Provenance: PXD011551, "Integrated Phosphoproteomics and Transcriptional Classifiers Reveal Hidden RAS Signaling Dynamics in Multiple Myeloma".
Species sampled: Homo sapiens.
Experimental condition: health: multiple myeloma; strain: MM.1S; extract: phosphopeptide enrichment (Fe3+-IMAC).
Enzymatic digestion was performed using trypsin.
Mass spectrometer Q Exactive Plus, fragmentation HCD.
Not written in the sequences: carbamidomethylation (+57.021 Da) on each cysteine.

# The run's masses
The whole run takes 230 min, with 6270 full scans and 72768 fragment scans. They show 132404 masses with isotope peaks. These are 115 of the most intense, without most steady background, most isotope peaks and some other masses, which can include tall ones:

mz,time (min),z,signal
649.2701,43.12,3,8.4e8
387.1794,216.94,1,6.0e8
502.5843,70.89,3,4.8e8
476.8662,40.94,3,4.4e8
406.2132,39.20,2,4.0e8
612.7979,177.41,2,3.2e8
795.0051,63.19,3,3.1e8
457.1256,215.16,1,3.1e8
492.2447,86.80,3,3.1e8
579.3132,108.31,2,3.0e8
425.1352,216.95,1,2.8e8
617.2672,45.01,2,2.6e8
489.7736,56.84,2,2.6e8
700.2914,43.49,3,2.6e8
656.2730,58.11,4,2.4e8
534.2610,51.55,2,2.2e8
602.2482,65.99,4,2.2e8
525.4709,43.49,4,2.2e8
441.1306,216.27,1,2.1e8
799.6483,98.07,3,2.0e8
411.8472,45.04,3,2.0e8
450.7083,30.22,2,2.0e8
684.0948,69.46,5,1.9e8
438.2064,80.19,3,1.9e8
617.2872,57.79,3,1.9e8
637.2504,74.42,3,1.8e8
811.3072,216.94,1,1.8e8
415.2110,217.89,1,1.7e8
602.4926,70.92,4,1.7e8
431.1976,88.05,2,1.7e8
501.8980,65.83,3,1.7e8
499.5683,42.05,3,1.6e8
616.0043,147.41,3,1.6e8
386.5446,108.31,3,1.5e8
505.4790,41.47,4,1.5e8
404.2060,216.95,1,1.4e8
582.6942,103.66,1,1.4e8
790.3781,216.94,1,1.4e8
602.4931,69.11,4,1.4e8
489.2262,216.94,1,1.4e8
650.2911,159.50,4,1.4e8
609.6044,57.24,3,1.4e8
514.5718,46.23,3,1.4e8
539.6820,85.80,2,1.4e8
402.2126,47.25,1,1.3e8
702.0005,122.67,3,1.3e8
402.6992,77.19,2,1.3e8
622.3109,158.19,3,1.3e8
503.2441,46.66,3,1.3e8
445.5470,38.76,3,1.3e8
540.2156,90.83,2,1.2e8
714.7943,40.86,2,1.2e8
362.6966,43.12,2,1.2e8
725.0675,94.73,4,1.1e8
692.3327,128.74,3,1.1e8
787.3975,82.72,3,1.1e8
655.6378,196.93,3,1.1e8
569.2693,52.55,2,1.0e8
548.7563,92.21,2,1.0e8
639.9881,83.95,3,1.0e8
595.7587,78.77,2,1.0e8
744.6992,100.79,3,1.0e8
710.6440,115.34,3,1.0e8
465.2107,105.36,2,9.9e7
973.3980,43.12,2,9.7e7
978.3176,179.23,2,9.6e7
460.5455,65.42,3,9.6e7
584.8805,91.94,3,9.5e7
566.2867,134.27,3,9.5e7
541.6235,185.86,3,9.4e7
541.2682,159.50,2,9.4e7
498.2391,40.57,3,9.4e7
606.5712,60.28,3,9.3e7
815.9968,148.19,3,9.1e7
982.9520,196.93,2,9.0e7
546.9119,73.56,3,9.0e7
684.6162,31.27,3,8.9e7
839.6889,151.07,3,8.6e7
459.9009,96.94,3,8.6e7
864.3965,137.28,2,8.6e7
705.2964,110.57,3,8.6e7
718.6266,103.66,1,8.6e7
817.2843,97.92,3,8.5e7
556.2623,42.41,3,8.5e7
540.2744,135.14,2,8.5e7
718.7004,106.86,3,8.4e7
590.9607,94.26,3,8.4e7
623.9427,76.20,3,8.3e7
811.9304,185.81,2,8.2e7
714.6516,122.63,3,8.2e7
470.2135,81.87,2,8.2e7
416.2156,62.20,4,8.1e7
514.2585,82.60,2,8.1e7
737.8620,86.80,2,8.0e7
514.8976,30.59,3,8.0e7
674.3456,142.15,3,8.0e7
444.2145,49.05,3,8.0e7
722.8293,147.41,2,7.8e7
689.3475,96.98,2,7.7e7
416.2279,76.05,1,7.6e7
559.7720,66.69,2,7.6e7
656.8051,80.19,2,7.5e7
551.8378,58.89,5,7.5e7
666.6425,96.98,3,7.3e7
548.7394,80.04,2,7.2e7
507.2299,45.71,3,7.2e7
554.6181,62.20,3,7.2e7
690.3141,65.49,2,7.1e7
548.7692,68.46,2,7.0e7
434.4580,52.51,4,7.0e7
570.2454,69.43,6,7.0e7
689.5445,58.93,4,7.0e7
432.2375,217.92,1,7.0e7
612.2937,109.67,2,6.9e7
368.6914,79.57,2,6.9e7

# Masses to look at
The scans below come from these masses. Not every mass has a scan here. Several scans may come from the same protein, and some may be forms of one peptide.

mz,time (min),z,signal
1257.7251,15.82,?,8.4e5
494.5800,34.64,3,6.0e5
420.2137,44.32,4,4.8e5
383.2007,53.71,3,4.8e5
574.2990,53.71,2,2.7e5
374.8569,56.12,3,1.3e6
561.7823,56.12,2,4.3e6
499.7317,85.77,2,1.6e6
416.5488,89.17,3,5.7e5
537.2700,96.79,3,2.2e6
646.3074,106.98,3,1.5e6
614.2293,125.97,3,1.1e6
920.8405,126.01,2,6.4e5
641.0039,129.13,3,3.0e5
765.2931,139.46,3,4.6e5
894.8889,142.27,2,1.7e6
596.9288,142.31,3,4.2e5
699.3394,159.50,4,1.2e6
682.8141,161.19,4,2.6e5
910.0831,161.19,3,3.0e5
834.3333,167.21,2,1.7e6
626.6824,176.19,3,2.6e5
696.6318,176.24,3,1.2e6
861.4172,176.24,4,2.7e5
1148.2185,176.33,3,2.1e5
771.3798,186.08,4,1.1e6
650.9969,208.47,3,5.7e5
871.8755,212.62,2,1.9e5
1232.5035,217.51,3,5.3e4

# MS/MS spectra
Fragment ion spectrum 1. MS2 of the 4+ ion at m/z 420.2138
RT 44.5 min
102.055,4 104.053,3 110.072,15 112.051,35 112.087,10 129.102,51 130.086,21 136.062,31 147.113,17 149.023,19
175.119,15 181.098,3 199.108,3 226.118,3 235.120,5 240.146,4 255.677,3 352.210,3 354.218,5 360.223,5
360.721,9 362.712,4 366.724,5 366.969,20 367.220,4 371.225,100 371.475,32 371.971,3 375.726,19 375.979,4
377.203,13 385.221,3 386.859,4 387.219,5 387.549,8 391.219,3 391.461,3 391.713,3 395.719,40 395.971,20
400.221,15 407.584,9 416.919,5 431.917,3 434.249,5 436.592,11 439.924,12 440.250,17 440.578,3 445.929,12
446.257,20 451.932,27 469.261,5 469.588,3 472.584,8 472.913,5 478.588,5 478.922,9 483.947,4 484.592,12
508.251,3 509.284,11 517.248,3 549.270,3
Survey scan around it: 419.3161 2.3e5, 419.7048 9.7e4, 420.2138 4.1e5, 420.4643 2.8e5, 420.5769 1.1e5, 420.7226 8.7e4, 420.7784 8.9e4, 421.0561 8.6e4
Likeliest peptide: unassigned

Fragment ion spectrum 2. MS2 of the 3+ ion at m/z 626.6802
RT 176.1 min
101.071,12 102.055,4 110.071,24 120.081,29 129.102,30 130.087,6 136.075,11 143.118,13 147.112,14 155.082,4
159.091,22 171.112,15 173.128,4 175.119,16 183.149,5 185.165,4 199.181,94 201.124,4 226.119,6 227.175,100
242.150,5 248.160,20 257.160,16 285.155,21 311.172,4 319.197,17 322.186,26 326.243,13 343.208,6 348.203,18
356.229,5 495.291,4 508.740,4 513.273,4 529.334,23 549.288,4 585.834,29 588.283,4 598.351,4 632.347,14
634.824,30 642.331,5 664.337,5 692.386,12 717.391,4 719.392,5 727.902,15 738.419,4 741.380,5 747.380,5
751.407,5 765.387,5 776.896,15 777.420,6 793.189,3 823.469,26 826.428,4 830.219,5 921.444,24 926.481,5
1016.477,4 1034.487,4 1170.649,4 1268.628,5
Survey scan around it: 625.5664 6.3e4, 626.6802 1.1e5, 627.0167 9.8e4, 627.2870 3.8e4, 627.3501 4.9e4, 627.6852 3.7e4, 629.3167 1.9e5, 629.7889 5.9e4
Likeliest peptide: LLVAGGVPLHPQS(ph)PLATK
Conf.: high
From: Histone deacetylase 9 (HDAC9, Q9UKV0)
Peak assignments:
m/z 101.07: imm(Q)
m/z 110.07: imm(H)
m/z 129.10: y1-H2O
m/z 130.09: y1-NH3
m/z 143.12: int. VA-CO
m/z 147.11: y1
m/z 171.11: int. VA
m/z 199.18: a2
m/z 226.12: int. PQ
m/z 227.18: b2
m/z 248.16: y2
m/z 285.16: int. VAGG
m/z 311.17: int. GGVP
m/z 319.20: y3
m/z 326.24: b3
m/z 348.20: int. PLH
m/z 529.33: y5
m/z 585.83: y11-H3PO4++
m/z 598.35: y6-H3PO4
m/z 634.82: y11++
m/z 692.39: y14-H3PO4++
m/z 727.90: y15-H3PO4++
m/z 741.38: y14++
m/z 776.90: y15++
m/z 823.47: y8-H3PO4
m/z 826.43: y16++
m/z 921.44: y8
m/z 1268.63: y11

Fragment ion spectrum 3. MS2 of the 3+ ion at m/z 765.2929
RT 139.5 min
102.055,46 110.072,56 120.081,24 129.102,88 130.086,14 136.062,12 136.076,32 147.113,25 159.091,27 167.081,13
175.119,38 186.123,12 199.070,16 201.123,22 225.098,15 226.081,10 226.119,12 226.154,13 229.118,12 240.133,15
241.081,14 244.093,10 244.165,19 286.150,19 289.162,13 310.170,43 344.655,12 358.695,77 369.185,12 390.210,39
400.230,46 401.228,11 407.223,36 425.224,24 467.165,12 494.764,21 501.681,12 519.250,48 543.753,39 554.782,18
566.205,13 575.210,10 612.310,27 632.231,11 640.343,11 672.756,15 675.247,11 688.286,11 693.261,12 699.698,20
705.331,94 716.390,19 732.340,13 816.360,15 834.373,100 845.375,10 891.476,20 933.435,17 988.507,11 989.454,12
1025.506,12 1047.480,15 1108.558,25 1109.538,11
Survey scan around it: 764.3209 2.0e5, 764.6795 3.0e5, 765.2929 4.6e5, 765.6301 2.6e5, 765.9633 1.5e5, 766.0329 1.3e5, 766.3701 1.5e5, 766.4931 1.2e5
Likeliest peptide: ERT(ph)PES(ph)EEENVEWETNR
Conf.: high
From: Zinc finger CCCH domain-containing protein 13 (ZC3H13, Q5T200)
Peak assignments:
m/z 102.06: a1
m/z 159.09: imm(W)
m/z 175.12: y1
m/z 286.15: b2
m/z 289.16: y2
m/z 344.66: y5-NH3++
m/z 369.19: b3-H3PO4
m/z 390.21: y3
m/z 467.17: b3
m/z 519.25: y4
m/z 575.21: b9-H3PO4++
m/z 632.23: b10-H3PO4++
m/z 675.25: b5-H2O
m/z 693.26: b5
m/z 705.33: y5
m/z 816.36: y6-H2O
m/z 834.37: y6
m/z 933.44: y7
m/z 1047.48: y8

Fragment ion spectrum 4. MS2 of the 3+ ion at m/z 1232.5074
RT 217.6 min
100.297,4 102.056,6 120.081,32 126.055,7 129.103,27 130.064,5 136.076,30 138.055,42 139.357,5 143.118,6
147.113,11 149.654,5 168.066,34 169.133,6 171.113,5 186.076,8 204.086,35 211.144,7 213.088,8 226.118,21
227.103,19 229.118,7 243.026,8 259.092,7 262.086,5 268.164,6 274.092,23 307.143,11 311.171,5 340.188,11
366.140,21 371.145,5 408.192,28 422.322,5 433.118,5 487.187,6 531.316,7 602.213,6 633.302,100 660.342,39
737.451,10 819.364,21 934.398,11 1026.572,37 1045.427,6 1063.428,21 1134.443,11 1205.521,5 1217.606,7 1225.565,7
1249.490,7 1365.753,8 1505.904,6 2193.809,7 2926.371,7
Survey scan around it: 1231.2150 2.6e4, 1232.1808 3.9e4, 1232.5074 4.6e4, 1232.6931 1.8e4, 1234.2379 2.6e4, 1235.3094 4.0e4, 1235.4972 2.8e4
Likeliest peptide: none found

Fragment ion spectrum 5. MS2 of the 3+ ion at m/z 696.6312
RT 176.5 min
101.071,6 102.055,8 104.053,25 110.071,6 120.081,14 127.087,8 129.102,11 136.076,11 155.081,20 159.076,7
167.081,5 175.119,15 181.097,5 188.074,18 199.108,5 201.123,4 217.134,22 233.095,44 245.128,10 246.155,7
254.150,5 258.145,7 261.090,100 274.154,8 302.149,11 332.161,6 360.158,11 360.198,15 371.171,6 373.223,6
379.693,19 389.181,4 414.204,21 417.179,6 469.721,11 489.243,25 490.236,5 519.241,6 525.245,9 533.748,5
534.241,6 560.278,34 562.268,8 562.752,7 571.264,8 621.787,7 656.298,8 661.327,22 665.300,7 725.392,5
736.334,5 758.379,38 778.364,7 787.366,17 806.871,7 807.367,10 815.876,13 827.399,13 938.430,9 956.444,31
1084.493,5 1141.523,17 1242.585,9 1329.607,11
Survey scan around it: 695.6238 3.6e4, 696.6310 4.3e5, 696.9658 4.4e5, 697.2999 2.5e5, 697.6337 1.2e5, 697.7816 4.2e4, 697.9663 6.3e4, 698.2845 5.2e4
Likeliest peptide: MEVGPFSTGQES(ph)PTAENAR
Conf.: high
From: Ribosomal biogenesis protein LAS1L (LAS1L, Q9Y4W2)
Peak assignments:
m/z 101.07: imm(Q)
m/z 102.06: imm(E)
m/z 104.05: imm(M)
m/z 120.08: imm(F)
m/z 127.09: int. GP-CO
m/z 155.08: int. GP
m/z 159.08: int. TG
m/z 175.12: y1
m/z 181.10: int. PT-H2O
m/z 199.11: int. PT
m/z 233.10: a2
m/z 245.13: y4++
m/z 246.16: y2
m/z 254.15: int. VGP
m/z 261.09: b2
m/z 302.15: int. GPF
m/z 332.16: a3
m/z 360.16: b3
m/z 360.20: y3
m/z 379.69: y7++
m/z 389.18: int. GPFS
m/z 414.20: y8-H3PO4++
m/z 417.18: b4
m/z 489.24: y4
m/z 560.28: y5
m/z 571.26: y11-H3PO4++
m/z 621.79: y12-H3PO4++
m/z 661.33: y6
m/z 665.30: y13-H3PO4++
m/z 758.38: y7
m/z 787.37: y15-H3PO4++
m/z 815.88: y16-H3PO4++
m/z 827.40: y8-H3PO4
m/z 956.44: y9-H3PO4
m/z 1084.49: y10-H3PO4
m/z 1141.52: y11-H3PO4
m/z 1242.59: y12-H3PO4
m/z 1329.61: y13-H3PO4

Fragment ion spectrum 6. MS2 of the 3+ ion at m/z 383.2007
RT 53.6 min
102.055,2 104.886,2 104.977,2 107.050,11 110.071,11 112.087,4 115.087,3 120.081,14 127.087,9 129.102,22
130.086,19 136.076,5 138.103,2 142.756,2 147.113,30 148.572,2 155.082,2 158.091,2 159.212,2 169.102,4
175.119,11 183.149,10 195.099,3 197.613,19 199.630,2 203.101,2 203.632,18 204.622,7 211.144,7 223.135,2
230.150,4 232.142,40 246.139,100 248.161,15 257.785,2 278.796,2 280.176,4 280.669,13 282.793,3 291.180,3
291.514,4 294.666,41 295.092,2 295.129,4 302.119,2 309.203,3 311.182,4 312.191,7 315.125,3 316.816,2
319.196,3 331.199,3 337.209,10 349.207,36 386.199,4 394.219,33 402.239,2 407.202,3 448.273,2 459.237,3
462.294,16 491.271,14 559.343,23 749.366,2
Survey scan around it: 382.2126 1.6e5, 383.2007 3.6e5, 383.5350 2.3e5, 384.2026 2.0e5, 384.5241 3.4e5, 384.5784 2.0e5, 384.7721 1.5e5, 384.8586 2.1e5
Likeliest peptide: GPRT(ph)PPITTK
Conf.: high
From: Zinc finger CCCH domain-containing protein 13 (ZC3H13, Q5T200)
Peak assignments:
m/z 112.09: imm(R-NH3)
m/z 127.09: a2
m/z 129.10: y1-H2O
m/z 130.09: y1-NH3
m/z 147.11: y1
m/z 155.08: b2
m/z 183.15: int. PI-CO
m/z 197.61: b4-H3PO4++
m/z 203.10: int. TT
m/z 211.14: int. PI
m/z 223.14: y4-NH3++
m/z 230.15: y2-H2O
m/z 246.14: b5-H3PO4++
m/z 248.16: y2
m/z 280.18: y5++
m/z 294.67: b6-H3PO4++
m/z 295.13: b5++
m/z 311.18: b3
m/z 312.19: int. PIT
m/z 331.20: y3-H2O
m/z 349.21: y3
m/z 394.22: b4-H3PO4
m/z 448.27: y8-H3PO4++
m/z 462.29: y4
m/z 491.27: b5-H3PO4
m/z 559.34: y5

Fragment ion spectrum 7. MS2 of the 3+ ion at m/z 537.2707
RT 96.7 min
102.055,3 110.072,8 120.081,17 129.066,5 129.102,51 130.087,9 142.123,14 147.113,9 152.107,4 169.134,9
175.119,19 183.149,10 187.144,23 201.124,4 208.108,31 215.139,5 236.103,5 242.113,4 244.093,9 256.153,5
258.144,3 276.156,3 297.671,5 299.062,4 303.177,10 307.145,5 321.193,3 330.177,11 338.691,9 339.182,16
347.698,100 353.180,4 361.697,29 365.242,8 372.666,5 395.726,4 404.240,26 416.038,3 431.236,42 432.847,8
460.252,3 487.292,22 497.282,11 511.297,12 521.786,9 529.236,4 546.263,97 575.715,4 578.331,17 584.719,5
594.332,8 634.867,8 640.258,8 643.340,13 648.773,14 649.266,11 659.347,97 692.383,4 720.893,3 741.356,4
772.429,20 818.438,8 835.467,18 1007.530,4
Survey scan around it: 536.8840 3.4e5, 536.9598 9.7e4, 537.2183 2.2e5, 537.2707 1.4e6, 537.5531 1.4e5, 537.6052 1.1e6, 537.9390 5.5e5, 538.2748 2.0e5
Likeliest peptide: KTSAVSS(ph)PLLDQQR
Conf.: low
Could also be: KTSAVS(ph)SPLLDQQR [low]
From: Zinc finger CCCH domain-containing protein 13 (ZC3H13, Q5T200)
Peak assignments under the best match:
m/z 175.12: y1
m/z 258.14: int. SAV
m/z 303.18: y2
m/z 330.18: y5++
m/z 431.24: y3
m/z 487.29: b5
m/z 529.24: y4-NH3
m/z 546.26: y4
m/z 643.34: b7-H3PO4
m/z 659.35: y5
m/z 741.36: y13++
m/z 772.43: y6

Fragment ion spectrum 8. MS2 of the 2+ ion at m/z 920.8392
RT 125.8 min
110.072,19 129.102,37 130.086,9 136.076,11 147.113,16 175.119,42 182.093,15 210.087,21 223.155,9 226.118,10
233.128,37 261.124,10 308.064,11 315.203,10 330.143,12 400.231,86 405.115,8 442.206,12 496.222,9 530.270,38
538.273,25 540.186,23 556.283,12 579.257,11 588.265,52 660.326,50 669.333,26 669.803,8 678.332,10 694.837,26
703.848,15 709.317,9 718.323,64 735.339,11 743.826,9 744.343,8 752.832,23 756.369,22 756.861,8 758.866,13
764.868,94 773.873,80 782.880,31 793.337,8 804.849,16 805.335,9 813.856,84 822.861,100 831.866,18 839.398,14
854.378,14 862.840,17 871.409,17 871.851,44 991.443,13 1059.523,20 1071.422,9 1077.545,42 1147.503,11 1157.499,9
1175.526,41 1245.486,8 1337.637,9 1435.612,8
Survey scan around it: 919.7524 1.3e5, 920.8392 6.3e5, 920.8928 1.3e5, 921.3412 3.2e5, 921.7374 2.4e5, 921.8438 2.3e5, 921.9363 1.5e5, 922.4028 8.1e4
Likeliest peptide: S(ph)AS(ph)PYPSHSLSS(ph)PQR
Conf.: fairly high
Could also be: S(ph)AS(ph)PYPSHSLS(ph)SPQR [very low]
From: Zinc finger CCCH domain-containing protein 13 (ZC3H13, Q5T200)
Peak assignments under the best match:
m/z 110.07: imm(H)
m/z 136.08: imm(Y)
m/z 175.12: y1
m/z 308.06: b3-H3PO4
m/z 400.23: y3
m/z 405.12: b4-H3PO4
m/z 496.22: y8++
m/z 556.28: y5-H3PO4
m/z 579.26: y10-H2O++
m/z 588.27: y10++
m/z 669.33: y12-H3PO4++
m/z 709.32: y12-H2O++
m/z 718.32: y12++
m/z 752.83: y13-H3PO4++
m/z 854.38: y7
m/z 871.85: prec-H3PO4++
m/z 991.44: y8
m/z 1077.55: y10-H3PO4
m/z 1175.53: y10

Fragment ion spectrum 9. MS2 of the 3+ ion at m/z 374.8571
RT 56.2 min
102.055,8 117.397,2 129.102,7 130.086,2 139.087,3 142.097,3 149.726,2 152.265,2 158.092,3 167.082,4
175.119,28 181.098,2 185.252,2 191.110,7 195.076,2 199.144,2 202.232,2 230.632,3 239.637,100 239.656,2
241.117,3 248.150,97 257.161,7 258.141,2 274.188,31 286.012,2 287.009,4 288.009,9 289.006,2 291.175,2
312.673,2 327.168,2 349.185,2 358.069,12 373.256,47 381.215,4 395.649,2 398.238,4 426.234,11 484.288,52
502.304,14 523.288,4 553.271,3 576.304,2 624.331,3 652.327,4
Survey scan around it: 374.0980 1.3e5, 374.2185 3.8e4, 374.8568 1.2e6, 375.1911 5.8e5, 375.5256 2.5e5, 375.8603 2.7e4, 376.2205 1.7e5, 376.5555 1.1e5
Likeliest peptide: KEVS(ph)PEVVR
Conf.: high
From: Zinc finger CCCH domain-containing protein 13 (ZC3H13, Q5T200)
Peak assignments:
m/z 102.06: imm(E)
m/z 158.09: y1-NH3
m/z 175.12: y1
m/z 199.14: int. VV
m/z 241.12: b2-NH3
m/z 257.16: y2-NH3
m/z 258.14: b2
m/z 274.19: y2
m/z 291.18: y5-H2O++
m/z 373.26: y3
m/z 426.23: b4-H3PO4
m/z 484.29: y4-H2O
m/z 502.30: y4
m/z 523.29: b5-H3PO4
m/z 652.33: b6-H3PO4

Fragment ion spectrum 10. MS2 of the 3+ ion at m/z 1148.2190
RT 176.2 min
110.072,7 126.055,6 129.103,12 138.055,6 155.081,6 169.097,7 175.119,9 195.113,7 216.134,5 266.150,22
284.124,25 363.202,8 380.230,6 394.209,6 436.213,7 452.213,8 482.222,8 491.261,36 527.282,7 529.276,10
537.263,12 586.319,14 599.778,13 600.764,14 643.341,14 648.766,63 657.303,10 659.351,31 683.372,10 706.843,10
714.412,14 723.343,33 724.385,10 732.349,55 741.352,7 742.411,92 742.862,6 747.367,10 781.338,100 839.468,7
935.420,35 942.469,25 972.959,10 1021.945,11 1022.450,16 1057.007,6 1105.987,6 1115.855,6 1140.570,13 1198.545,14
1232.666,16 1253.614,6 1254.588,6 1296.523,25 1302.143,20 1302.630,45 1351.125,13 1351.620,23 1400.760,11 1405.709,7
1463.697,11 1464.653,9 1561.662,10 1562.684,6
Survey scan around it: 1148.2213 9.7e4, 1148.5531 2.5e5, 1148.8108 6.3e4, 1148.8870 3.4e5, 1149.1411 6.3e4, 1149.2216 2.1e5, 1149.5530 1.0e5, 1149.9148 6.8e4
Likeliest peptide: SKEAAVGVPPPAQPAPGEPTPPAPPS(ph)PDWTSSSR
Conf.: fairly high
From: Proline-rich protein 15 (PRR15, Q8IV56)
Peak assignments:
m/z 155.08: int. PG
m/z 169.10: int. PA
m/z 175.12: y1
m/z 195.11: int. PP
m/z 216.13: b2
m/z 266.15: int. PPA
m/z 284.12: int. PGE
m/z 363.20: int. PPPA
m/z 394.21: int. PPAQ
m/z 436.21: y4
m/z 452.21: int. PAPGE
m/z 482.22: int. PGEPT
m/z 491.26: int. PPPAQ
m/z 537.26: y5
m/z 586.32: b6
m/z 599.78: y11-H3PO4++
m/z 643.34: b7
m/z 648.77: y11++
m/z 714.41: a8
m/z 723.34: y6
m/z 732.35: y14-H3PO4++
m/z 742.41: b8
m/z 781.34: y14++
m/z 839.47: b9
m/z 935.42: y8
m/z 972.96: y19-H3PO4++
m/z 1021.95: y19++
m/z 1022.45: y19++ isotope
m/z 1057.01: y21-H3PO4++
m/z 1105.99: y21++
m/z 1198.55: y11-H3PO4
m/z 1232.67: b13
m/z 1253.61: y25-H3PO4++
m/z 1296.52: y11
m/z 1302.14: y26-H3PO4++
m/z 1351.13: y26++
m/z 1351.62: y26++ isotope
m/z 1400.76: b15
m/z 1463.70: y14-H3PO4
m/z 1561.66: y14

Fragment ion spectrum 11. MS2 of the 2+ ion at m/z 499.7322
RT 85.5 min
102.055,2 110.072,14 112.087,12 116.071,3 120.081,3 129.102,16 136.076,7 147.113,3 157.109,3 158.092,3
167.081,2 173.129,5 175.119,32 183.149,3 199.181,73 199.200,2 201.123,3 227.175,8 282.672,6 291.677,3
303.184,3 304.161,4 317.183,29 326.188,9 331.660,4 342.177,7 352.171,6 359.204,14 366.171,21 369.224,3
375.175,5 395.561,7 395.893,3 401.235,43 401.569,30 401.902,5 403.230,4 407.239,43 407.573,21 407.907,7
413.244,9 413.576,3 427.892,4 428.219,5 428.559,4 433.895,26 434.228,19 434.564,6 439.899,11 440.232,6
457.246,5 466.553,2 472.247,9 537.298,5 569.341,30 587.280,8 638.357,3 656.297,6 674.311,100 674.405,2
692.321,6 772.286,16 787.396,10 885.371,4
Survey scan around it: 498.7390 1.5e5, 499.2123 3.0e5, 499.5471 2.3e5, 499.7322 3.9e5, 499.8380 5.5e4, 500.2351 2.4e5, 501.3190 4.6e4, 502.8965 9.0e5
Likeliest peptide: LISDS(ph)VER
Conf.: fairly high
Could also be: LIS(ph)DSVER [very low]
From: Zinc finger CCCH domain-containing protein 13 (ZC3H13, Q5T200)
Peak assignments under the best match:
m/z 102.06: imm(E)
m/z 112.09: imm(R-NH3)
m/z 157.11: y1-H2O
m/z 158.09: y1-NH3
m/z 175.12: y1
m/z 199.18: a2
m/z 227.18: b2
m/z 304.16: y2
m/z 403.23: y3
m/z 472.25: y4-H3PO4
m/z 587.28: y5-H3PO4
m/z 674.31: y6-H3PO4
m/z 772.29: y6
m/z 787.40: y7-H3PO4
m/z 885.37: y7

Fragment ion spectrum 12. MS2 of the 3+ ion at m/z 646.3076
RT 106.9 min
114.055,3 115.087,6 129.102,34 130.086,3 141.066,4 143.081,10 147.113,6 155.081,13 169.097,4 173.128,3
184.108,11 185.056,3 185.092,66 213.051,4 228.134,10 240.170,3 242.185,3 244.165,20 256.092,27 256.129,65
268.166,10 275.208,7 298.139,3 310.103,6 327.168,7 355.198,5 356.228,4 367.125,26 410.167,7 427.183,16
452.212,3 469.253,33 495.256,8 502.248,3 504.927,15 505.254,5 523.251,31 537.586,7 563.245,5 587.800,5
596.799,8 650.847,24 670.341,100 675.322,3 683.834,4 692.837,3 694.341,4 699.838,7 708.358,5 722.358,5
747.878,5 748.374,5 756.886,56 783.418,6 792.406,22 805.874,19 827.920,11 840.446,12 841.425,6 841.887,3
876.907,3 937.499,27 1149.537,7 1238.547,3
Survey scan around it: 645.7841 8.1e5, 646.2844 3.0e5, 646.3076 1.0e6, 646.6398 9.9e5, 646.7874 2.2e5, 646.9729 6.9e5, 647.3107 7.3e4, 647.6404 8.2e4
Likeliest peptide: (ac)-AAAAPDSRVS(ph)EEENLKK
Conf.: low
Could also be: (ac)-AAAAPDS(ph)RVSEEENLKK [low]
From: RRP15-like protein (RRP15, Q9Y3B9)
Peak assignments under the best match:
m/z 114.06: b1
m/z 129.10: y1-H2O
m/z 130.09: y1-NH3
m/z 147.11: y1
m/z 185.09: b2
m/z 228.13: a3
m/z 256.13: b3
m/z 275.21: y2
m/z 327.17: b4
m/z 356.23: int. NLK
m/z 650.85: y11-H3PO4++
m/z 699.84: y11++
m/z 708.36: y12-H3PO4++
m/z 756.89: y13-H3PO4++
m/z 792.41: y14-H3PO4++
m/z 805.87: y13++
m/z 827.92: y15-H3PO4++
m/z 876.91: y15++

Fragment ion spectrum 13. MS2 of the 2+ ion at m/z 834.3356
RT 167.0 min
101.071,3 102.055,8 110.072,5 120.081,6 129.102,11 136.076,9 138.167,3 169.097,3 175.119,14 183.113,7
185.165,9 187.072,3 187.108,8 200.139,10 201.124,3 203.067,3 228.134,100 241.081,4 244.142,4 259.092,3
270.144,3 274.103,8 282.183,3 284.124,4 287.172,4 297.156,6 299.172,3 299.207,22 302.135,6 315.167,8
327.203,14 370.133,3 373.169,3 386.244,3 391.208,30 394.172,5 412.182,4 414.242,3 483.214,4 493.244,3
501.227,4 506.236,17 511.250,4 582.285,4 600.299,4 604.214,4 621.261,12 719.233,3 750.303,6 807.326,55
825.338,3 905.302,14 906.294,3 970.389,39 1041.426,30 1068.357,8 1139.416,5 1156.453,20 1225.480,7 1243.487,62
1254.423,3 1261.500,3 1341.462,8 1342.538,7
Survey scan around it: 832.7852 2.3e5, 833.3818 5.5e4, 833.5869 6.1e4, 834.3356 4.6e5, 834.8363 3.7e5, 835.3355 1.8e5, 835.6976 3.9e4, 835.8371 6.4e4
Likeliest peptide: GGLVSDAYGEDDFS(ph)R
Conf.: high
From: SAP30-binding protein (SAP30BP, Q9UHR5)
Peak assignments:
m/z 102.06: imm(E)
m/z 120.08: imm(F)
m/z 136.08: imm(Y)
m/z 169.10: int. VS-H2O
m/z 175.12: y1
m/z 187.07: int. DA
m/z 187.11: int. VS
m/z 200.14: a3
m/z 203.07: int. SD
m/z 228.13: b3
m/z 244.14: y2-H3PO4
m/z 274.10: int. SDA
m/z 284.12: int. VSD-H2O
m/z 299.21: a4
m/z 302.14: int. VSD
m/z 327.20: b4
m/z 373.17: int. VSDA
m/z 391.21: y3-H3PO4
m/z 414.24: b5
m/z 506.24: y4-H3PO4
m/z 511.25: b6-H2O
m/z 582.29: b7-H2O
m/z 600.30: b7
m/z 604.21: y4
m/z 621.26: y5-H3PO4
m/z 719.23: y5
m/z 750.30: y6-H3PO4
m/z 807.33: y7-H3PO4
m/z 825.34: prec-H2O++
m/z 905.30: y7
m/z 970.39: y8-H3PO4
m/z 1041.43: y9-H3PO4
m/z 1068.36: y8
m/z 1139.42: y9
m/z 1156.45: y10-H3PO4
m/z 1243.49: y11-H3PO4
m/z 1254.42: y10
m/z 1341.46: y11
m/z 1342.54: y12-H3PO4

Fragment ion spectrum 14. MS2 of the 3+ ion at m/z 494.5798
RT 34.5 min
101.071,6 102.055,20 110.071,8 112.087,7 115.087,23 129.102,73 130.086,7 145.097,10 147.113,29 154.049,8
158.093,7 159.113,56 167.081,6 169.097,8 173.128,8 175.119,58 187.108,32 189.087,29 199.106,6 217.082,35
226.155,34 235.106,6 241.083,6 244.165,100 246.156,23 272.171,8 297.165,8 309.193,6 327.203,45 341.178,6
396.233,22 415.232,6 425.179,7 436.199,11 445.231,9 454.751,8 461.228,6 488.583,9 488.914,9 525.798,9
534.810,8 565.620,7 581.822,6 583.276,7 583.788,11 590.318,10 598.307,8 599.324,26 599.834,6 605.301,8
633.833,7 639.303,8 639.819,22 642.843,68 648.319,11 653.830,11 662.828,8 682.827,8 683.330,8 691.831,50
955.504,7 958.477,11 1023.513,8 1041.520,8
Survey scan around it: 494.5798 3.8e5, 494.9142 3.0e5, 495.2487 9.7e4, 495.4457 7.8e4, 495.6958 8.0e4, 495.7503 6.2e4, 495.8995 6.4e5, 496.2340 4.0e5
Likeliest peptide: VSEEENLKKT(ph)PK
Conf.: high
From: RRP15-like protein (RRP15, Q9Y3B9)
Peak assignments:
m/z 102.06: imm(E)
m/z 129.10: y1-H2O
m/z 130.09: y1-NH3
m/z 147.11: y1
m/z 159.11: a2
m/z 169.10: b2-H2O
m/z 187.11: b2
m/z 189.09: int. SE-CO
m/z 217.08: int. SE
m/z 226.16: y2-H2O
m/z 244.17: y2
m/z 327.20: y3-H3PO4
m/z 425.18: y3
m/z 454.75: y7++
m/z 534.81: y9-H3PO4++
m/z 583.79: y9++
m/z 599.32: y10-H3PO4++
m/z 642.84: y11-H3PO4++
m/z 648.32: y10++
m/z 682.83: y11-H2O++
m/z 683.33: y11-H2O++ isotope
m/z 691.83: y11++

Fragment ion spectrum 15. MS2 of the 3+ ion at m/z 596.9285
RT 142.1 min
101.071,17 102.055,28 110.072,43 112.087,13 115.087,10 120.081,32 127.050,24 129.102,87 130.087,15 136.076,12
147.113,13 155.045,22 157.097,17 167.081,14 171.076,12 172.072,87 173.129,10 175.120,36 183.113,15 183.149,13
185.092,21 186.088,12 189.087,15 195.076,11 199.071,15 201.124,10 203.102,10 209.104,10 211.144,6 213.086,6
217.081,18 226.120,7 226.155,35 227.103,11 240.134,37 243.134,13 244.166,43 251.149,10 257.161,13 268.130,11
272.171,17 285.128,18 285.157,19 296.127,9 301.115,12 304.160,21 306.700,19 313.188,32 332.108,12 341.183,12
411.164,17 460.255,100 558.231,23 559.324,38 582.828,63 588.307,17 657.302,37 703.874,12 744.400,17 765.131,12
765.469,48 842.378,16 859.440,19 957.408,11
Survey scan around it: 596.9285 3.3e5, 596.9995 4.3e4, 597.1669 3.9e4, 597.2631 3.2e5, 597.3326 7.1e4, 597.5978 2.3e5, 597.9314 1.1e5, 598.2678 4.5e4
Likeliest peptide: GNIETTSEDGQVFS(ph)PK
Conf.: high
From: Zinc finger CCCH domain-containing protein 13 (ZC3H13, Q5T200)
Peak assignments:
m/z 101.07: imm(Q)
m/z 102.06: imm(E)
m/z 120.08: imm(F)
m/z 129.10: y1-H2O
m/z 130.09: y1-NH3
m/z 147.11: y1
m/z 155.05: b2-NH3
m/z 157.10: y3-H3PO4++
m/z 171.08: int. TS-H2O
m/z 172.07: b2
m/z 185.09: int. TT-H2O
m/z 186.09: int. GQ
m/z 189.09: int. TS
m/z 199.07: int. SE-H2O
m/z 203.10: int. TT
m/z 217.08: int. SE
m/z 226.16: y2-H2O
m/z 243.13: int. IE
m/z 244.17: y2
m/z 257.16: a3
m/z 268.13: b3-NH3
m/z 285.16: b3
m/z 301.12: int. DGQ
m/z 313.19: y3-H3PO4
m/z 332.11: int. SED
m/z 411.16: y3
m/z 460.26: y4-H3PO4
m/z 558.23: y4
m/z 559.32: y5-H3PO4
m/z 657.30: y5
m/z 744.40: y7-H3PO4
m/z 842.38: y7
m/z 957.41: y8

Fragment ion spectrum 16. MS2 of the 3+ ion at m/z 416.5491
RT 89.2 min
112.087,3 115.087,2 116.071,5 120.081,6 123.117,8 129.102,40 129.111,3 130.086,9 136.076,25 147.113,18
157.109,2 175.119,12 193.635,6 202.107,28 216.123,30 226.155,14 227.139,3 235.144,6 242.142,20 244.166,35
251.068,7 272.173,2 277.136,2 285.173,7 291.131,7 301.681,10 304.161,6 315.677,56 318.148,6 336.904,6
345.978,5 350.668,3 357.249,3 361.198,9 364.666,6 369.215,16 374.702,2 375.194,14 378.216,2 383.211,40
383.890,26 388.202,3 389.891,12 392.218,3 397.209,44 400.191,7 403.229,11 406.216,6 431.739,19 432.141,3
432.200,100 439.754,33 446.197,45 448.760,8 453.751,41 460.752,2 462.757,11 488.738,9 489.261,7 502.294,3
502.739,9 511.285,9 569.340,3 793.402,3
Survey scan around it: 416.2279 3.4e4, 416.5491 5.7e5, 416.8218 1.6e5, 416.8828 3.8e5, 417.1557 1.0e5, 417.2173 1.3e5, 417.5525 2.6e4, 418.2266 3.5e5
Likeliest peptide: RRTS(ph)FYLPK
Conf.: medium
Could also be: RRT(ph)SFYLPK [very low]
From: Ras association domain-containing protein 1 (RASSF1, Q9NS23)
Peak assignments under the best match:
m/z 112.09: imm(R-NH3)
m/z 120.08: imm(F)
m/z 129.10: y1-H2O
m/z 129.11: a1
m/z 130.09: y1-NH3
m/z 136.08: imm(Y)
m/z 147.11: y1
m/z 157.11: b2++
m/z 226.16: y2-H2O
m/z 227.14: y2-NH3
m/z 242.14: b4-H3PO4++
m/z 244.17: y2
m/z 291.13: b4++
m/z 315.68: b5-H3PO4++
m/z 357.25: y3
m/z 364.67: b5++
m/z 383.89: prec-H3PO4+++
m/z 397.21: b6-H3PO4++
m/z 446.20: b6++
m/z 453.75: b7-H3PO4++
m/z 502.74: b7++

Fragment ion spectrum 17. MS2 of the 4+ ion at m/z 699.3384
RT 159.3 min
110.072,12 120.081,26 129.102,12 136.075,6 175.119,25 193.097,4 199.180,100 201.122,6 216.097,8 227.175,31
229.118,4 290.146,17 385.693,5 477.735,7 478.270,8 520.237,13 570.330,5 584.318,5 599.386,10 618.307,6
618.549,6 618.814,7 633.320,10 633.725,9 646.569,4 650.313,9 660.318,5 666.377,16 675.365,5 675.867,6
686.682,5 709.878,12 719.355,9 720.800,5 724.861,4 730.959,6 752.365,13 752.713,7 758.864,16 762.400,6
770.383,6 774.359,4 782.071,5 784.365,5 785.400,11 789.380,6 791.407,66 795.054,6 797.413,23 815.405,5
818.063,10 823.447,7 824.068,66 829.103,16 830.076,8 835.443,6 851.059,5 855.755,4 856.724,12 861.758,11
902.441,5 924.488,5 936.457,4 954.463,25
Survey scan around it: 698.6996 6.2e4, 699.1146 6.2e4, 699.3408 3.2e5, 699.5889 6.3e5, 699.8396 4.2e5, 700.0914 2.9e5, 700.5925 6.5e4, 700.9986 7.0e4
Likeliest peptide: LLSQVVRPQES(ph)RSLS(ph)PSHLTEDR
Conf.: very low
Could also be: LLS(ph)QVVRPQESRSLS(ph)PSHLTEDR [very low]; LLSQVVRPQESRS(ph)LS(ph)PSHLTEDR [very low]; LLSQVVRPQES(ph)RS(ph)LSPSHLTEDR [very low]
From: Zinc finger CCCH domain-containing protein 13 (ZC3H13, Q5T200), if the peptide is right
Peak assignments under the best match:
m/z 110.07: imm(H)
m/z 175.12: y1
m/z 199.18: a2
m/z 227.18: b2
m/z 290.15: y2
m/z 385.69: y6++
m/z 477.74: y8++
m/z 520.24: y4
m/z 633.32: y5
m/z 752.37: y6-H2O
m/z 770.38: y6
m/z 856.72: y21+++
m/z 936.46: y8-H2O
m/z 954.46: y8

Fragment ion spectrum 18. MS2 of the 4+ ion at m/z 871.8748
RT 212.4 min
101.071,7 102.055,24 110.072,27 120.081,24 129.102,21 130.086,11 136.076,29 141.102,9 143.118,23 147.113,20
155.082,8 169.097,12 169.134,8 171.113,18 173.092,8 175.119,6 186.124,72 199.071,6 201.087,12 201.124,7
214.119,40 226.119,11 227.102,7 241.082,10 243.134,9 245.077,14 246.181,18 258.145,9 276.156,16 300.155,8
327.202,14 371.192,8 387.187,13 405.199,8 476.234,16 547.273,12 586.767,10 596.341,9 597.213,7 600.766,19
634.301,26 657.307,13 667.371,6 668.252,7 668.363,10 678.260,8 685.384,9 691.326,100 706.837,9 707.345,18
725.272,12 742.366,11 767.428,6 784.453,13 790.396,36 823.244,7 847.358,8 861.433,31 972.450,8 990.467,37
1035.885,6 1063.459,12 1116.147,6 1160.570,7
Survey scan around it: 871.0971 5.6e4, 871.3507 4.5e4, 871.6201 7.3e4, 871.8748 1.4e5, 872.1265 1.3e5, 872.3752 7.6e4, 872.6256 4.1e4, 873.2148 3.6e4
Likeliest peptide: NVLSSLAVYAEDS(ph)EPES(ph)DGEAGIEAVGSAAEEK isolated at M+1
Conf.: low
Could also be: NVLSSLAVY(ph)AEDS(ph)EPESDGEAGIEAVGSAAEEK isolated at M+1 [very low]; NVLSSLAVY(ph)AEDSEPES(ph)DGEAGIEAVGSAAEEK isolated at M+1 [very low]
From: SAP30-binding protein (SAP30BP, Q9UHR5)
Peak assignments under the best match:
m/z 102.06: imm(E)
m/z 129.10: y1-H2O
m/z 130.09: y1-NH3
m/z 136.08: imm(Y)
m/z 143.12: int. AV-CO
m/z 147.11: y1
m/z 171.11: int. AV
m/z 173.09: int. AE-CO
m/z 186.12: a2
m/z 201.09: int. AE
m/z 201.12: int. LS
m/z 214.12: b2
m/z 227.10: int. EP
m/z 243.13: int. IE
m/z 245.08: int. ED
m/z 258.15: y2-H2O
m/z 276.16: y2
m/z 300.16: int. GIE
m/z 327.20: b3
m/z 371.19: int. EAGI
m/z 387.19: y3-H2O
m/z 405.20: y3
m/z 476.23: y4
m/z 547.27: y5
m/z 596.34: b6-H2O
m/z 634.30: y6
m/z 667.37: b7-H2O
m/z 668.36: b7-NH3
m/z 685.38: b7
m/z 691.33: y7
m/z 767.43: b8-NH3
m/z 784.45: b8
m/z 790.40: y8
m/z 861.43: y9
m/z 972.45: y10-H2O
m/z 990.47: y10
m/z 1160.57: y12

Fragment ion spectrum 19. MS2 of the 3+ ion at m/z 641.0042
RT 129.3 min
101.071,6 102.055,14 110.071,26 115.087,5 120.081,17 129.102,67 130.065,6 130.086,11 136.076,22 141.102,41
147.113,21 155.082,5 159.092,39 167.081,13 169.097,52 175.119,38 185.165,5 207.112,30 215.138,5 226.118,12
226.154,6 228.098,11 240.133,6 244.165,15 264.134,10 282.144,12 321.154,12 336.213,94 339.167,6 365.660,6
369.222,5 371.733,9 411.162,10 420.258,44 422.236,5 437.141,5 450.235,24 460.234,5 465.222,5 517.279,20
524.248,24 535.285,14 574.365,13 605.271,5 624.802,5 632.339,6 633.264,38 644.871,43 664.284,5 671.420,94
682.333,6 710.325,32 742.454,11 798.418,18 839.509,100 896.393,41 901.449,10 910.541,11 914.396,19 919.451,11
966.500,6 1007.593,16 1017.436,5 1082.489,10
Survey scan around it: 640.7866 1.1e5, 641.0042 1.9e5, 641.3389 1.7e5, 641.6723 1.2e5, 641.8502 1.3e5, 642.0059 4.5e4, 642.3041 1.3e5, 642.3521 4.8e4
Likeliest peptide: APST(ph)PVPPSPAPAPGLTKR
Conf.: low
Could also be: APS(ph)TPVPPSPAPAPGLTKR [low]
From: Microspherule protein 1 (MCRS1, Q96EZ8)
Peak assignments under the best match:
m/z 141.10: a2
m/z 155.08: int. PG
m/z 169.10: b2
m/z 175.12: y1
m/z 215.14: int. LT
m/z 226.12: int. APG
m/z 240.13: int. APA
m/z 264.13: int. PPS-H2O
m/z 282.14: int. PPS
m/z 336.21: y6++
m/z 339.17: b4-H3PO4
m/z 371.73: y7++
m/z 420.26: y8++
m/z 437.14: b4
m/z 450.24: int. PPSPA
m/z 535.29: b6-H3PO4
m/z 574.37: y5
m/z 605.27: a6
m/z 632.34: b7-H3PO4
m/z 633.26: b6
m/z 644.87: y13++
m/z 671.42: y6
m/z 742.45: y7
m/z 839.51: y8
m/z 896.39: b9-H2O
m/z 910.54: y9
m/z 914.40: b9
m/z 1007.59: y10
m/z 1082.49: b11

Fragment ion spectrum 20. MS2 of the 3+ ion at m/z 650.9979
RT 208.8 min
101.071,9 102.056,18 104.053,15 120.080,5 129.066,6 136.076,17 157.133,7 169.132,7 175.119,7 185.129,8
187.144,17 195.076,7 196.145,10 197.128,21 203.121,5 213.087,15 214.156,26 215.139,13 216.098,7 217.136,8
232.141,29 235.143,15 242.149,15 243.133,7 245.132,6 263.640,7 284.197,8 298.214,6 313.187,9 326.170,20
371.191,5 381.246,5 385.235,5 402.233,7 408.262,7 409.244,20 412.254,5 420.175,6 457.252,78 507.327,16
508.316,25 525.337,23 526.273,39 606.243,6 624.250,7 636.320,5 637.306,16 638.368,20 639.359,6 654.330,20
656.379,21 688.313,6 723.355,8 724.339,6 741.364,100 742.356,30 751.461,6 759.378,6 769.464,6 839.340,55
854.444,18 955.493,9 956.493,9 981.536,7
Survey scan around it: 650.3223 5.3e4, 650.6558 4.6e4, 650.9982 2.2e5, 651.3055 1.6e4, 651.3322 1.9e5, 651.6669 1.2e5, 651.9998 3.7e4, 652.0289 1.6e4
Likeliest peptide: TTTWERPQPLPPGWER
Conf.: low
From: NEDD4-like E3 ubiquitin-protein ligase WWP1 (WWP1, Q9H0M0), if the peptide is right
Peak assignments:
m/z 101.07: imm(Q)
m/z 102.06: imm(E)
m/z 175.12: y1
m/z 371.19: y6++
m/z 654.33: b11++
m/z 723.36: y6-H2O
m/z 724.34: y6-NH3
m/z 741.36: y6
m/z 854.44: y7

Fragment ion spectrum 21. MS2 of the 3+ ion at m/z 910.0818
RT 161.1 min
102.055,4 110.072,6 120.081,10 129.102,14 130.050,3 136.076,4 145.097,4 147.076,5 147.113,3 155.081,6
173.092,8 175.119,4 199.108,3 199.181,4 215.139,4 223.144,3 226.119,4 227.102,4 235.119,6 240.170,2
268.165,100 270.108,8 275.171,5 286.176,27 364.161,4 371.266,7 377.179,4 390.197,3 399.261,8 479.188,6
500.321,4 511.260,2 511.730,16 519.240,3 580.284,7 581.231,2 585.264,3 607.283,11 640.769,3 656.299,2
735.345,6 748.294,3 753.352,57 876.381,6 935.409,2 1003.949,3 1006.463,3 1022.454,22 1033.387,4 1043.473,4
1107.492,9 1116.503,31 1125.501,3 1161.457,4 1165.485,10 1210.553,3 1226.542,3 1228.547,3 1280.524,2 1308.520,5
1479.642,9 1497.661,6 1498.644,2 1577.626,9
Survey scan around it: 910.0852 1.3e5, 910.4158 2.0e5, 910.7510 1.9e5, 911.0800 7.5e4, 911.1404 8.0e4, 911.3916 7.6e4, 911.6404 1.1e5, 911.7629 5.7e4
Likeliest peptide: ATLLPEAGRS(ph)PEEAGFPGDPHEDKQ
Conf.: high
From: Proline-rich protein 15 (PRR15, Q8IV56)
Peak assignments:
m/z 102.06: imm(E)
m/z 110.07: imm(H)
m/z 120.08: imm(F)
m/z 130.05: y1-NH3
m/z 145.10: a2
m/z 147.08: y1
m/z 155.08: b2-H2O
m/z 173.09: b2
m/z 199.11: int. PE-CO
m/z 215.14: int. TL
m/z 227.10: int. PE
m/z 235.12: int. PH
m/z 268.17: b3-H2O
m/z 270.11: int. PGD
m/z 275.17: y2
m/z 286.18: b3
m/z 364.16: int. PHE
m/z 371.27: a4
m/z 377.18: y6++
m/z 390.20: y3
m/z 399.26: b4
m/z 479.19: int. DPHE
m/z 511.26: int. PEAGR
m/z 511.73: y9++
m/z 519.24: y4
m/z 585.26: y10++
m/z 607.28: int. PHEDK
m/z 656.30: y5
m/z 735.35: y6-H2O
m/z 753.35: y6
m/z 1022.45: y9
m/z 1116.50: y21-H3PO4++
m/z 1165.49: y21++
m/z 1226.54: y11

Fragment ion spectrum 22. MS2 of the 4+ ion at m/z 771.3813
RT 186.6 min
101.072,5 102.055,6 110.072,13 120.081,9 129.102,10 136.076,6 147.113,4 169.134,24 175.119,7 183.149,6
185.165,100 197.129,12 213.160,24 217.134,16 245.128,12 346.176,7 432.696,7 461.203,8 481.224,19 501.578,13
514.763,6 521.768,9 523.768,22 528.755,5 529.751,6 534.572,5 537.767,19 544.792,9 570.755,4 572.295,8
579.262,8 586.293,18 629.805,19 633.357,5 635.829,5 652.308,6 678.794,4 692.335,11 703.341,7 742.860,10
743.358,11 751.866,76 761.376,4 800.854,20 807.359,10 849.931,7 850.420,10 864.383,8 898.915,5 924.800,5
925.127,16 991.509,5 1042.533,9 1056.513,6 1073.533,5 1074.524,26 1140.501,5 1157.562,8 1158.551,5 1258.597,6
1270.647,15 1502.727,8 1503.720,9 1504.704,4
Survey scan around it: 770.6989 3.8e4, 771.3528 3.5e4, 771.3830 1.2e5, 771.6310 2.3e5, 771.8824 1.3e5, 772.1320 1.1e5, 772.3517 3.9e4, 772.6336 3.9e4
Likeliest peptide: not identified

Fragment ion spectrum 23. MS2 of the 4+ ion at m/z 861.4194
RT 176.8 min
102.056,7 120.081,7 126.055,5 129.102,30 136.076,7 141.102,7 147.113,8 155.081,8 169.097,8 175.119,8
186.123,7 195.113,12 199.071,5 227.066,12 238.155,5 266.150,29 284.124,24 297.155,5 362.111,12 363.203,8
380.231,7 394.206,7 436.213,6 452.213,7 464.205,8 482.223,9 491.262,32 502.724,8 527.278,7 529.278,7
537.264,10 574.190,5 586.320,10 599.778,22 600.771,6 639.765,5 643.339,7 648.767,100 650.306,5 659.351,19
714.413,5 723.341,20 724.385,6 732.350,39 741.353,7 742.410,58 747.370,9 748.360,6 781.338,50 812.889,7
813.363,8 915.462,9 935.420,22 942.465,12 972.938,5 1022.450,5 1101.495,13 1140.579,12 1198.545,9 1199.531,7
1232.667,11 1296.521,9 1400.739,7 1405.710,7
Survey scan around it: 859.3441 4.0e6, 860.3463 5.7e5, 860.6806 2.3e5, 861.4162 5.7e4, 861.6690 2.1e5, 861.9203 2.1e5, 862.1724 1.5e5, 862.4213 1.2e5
Same neutral mass as scan 10, in a different charge state. The peaks in common include that scan's y1, y4, y5, y6, y8, y11, y11++ and y14++.
Likeliest peptide: SKEAAVGVPPPAQPAPGEPTPPAPPS(ph)PDWTSSSR
Conf.: fairly high
From: Proline-rich protein 15 (PRR15, Q8IV56)
Peak assignments:
m/z 102.06: imm(E)
m/z 141.10: int. PA-CO
m/z 155.08: int. PG
m/z 169.10: int. PA
m/z 175.12: y1
m/z 195.11: int. PP
m/z 266.15: int. PPA
m/z 284.12: int. PGE
m/z 297.16: int. PAQ
m/z 362.11: int. PPS(ph)
m/z 363.20: int. PPPA
m/z 394.21: int. PPAQ
m/z 436.21: y4
m/z 452.21: int. PAPGE
m/z 482.22: int. PGEPT
m/z 491.26: int. PPPAQ
m/z 502.72: y9-H3PO4++
m/z 537.26: y5
m/z 574.19: int. PPS(ph)PD
m/z 586.32: b6
m/z 599.78: y11-H3PO4++
m/z 639.77: y11-H2O++
m/z 643.34: b7
m/z 648.77: y11++
m/z 714.41: a8
m/z 723.34: y6
m/z 732.35: y14-H3PO4++
m/z 742.41: b8
m/z 781.34: y14++
m/z 935.42: y8
m/z 1101.50: y10-H3PO4
m/z 1198.55: y11-H3PO4
m/z 1232.67: b13
m/z 1296.52: y11
m/z 1400.74: b15

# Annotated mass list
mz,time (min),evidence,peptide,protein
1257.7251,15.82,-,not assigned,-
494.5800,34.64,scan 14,VSEEENLKKT(ph)PK,RRP15
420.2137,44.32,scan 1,not assigned,-
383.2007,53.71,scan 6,GPRT(ph)PPITTK,ZC3H13
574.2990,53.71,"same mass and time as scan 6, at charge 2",GPRT(ph)PPITTK,ZC3H13
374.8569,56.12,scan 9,KEVS(ph)PEVVR,ZC3H13
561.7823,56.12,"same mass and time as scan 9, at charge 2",KEVS(ph)PEVVR,ZC3H13
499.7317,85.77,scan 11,LISDS(ph)VER (site uncertain),ZC3H13
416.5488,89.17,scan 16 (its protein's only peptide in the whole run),RRTS(ph)FYLPK (site uncertain),RASSF1 (rests on one peptide)
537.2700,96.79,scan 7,KTSAVSS(ph)PLLDQQR (site uncertain),ZC3H13
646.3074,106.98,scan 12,(ac)-AAAAPDSRVS(ph)EEENLKK (site uncertain),RRP15
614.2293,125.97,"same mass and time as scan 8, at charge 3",S(ph)AS(ph)PYPSHSLSS(ph)PQR (site uncertain),ZC3H13
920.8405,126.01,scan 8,S(ph)AS(ph)PYPSHSLSS(ph)PQR (site uncertain),ZC3H13
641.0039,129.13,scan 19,APST(ph)PVPPSPAPAPGLTKR (site uncertain),MCRS1
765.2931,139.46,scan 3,ERT(ph)PES(ph)EEENVEWETNR,ZC3H13
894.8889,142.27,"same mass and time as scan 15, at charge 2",GNIETTSEDGQVFS(ph)PK,ZC3H13
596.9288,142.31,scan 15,GNIETTSEDGQVFS(ph)PK,ZC3H13
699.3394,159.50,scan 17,LLSQVVRPQES(ph)RSLS(ph)PSHLTEDR (only a guess),"ZC3H13, if the peptide is right"
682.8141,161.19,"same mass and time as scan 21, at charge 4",ATLLPEAGRS(ph)PEEAGFPGDPHEDKQ,PRR15
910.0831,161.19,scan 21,ATLLPEAGRS(ph)PEEAGFPGDPHEDKQ,PRR15
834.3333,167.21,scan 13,GGLVSDAYGEDDFS(ph)R,SAP30BP
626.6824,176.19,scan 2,LLVAGGVPLHPQS(ph)PLATK,HDAC9
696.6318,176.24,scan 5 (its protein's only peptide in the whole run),MEVGPFSTGQES(ph)PTAENAR,LAS1L (rests on one peptide)
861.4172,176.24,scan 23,SKEAAVGVPPPAQPAPGEPTPPAPPS(ph)PDWTSSSR,PRR15
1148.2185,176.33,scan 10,SKEAAVGVPPPAQPAPGEPTPPAPPS(ph)PDWTSSSR,PRR15
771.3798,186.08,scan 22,not assigned,-
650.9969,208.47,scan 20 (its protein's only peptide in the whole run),TTTWERPQPLPPGWER (only a guess),"WWP1, if the peptide is right (rests on one peptide)"
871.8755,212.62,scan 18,NVLSSLAVYAEDS(ph)EPES(ph)DGEAGIEAVGSAAEEK isolated at M+1 (site uncertain),SAP30BP
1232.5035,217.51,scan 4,not assigned,-

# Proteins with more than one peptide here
- Scans 3, 6, 7, 8, 9, 11 and 15: 7 peptides of Zinc finger CCCH domain-containing protein 13 (ZC3H13, Q5T200). These scans cover residues 132-148, 195-203, 236-249, 370-384, 980-995, 1030-1039 and 1362-1369 of its 1668 residues. Scan 17 may belong here too.
- Scans 10, 21 and 23: 2 peptides of Proline-rich protein 15 (PRR15, Q8IV56). These scans cover residues 24-57 and 105-129 of its 129 residues.
- Scans 12 and 14: 2 peptides of RRP15-like protein (RRP15, Q9Y3B9). These scans cover residues 2-21 of its 282 residues.
- Scans 13 and 18: 2 peptides of SAP30-binding protein (SAP30BP, Q9UHR5). These scans cover residues 6-53 of its 308 residues.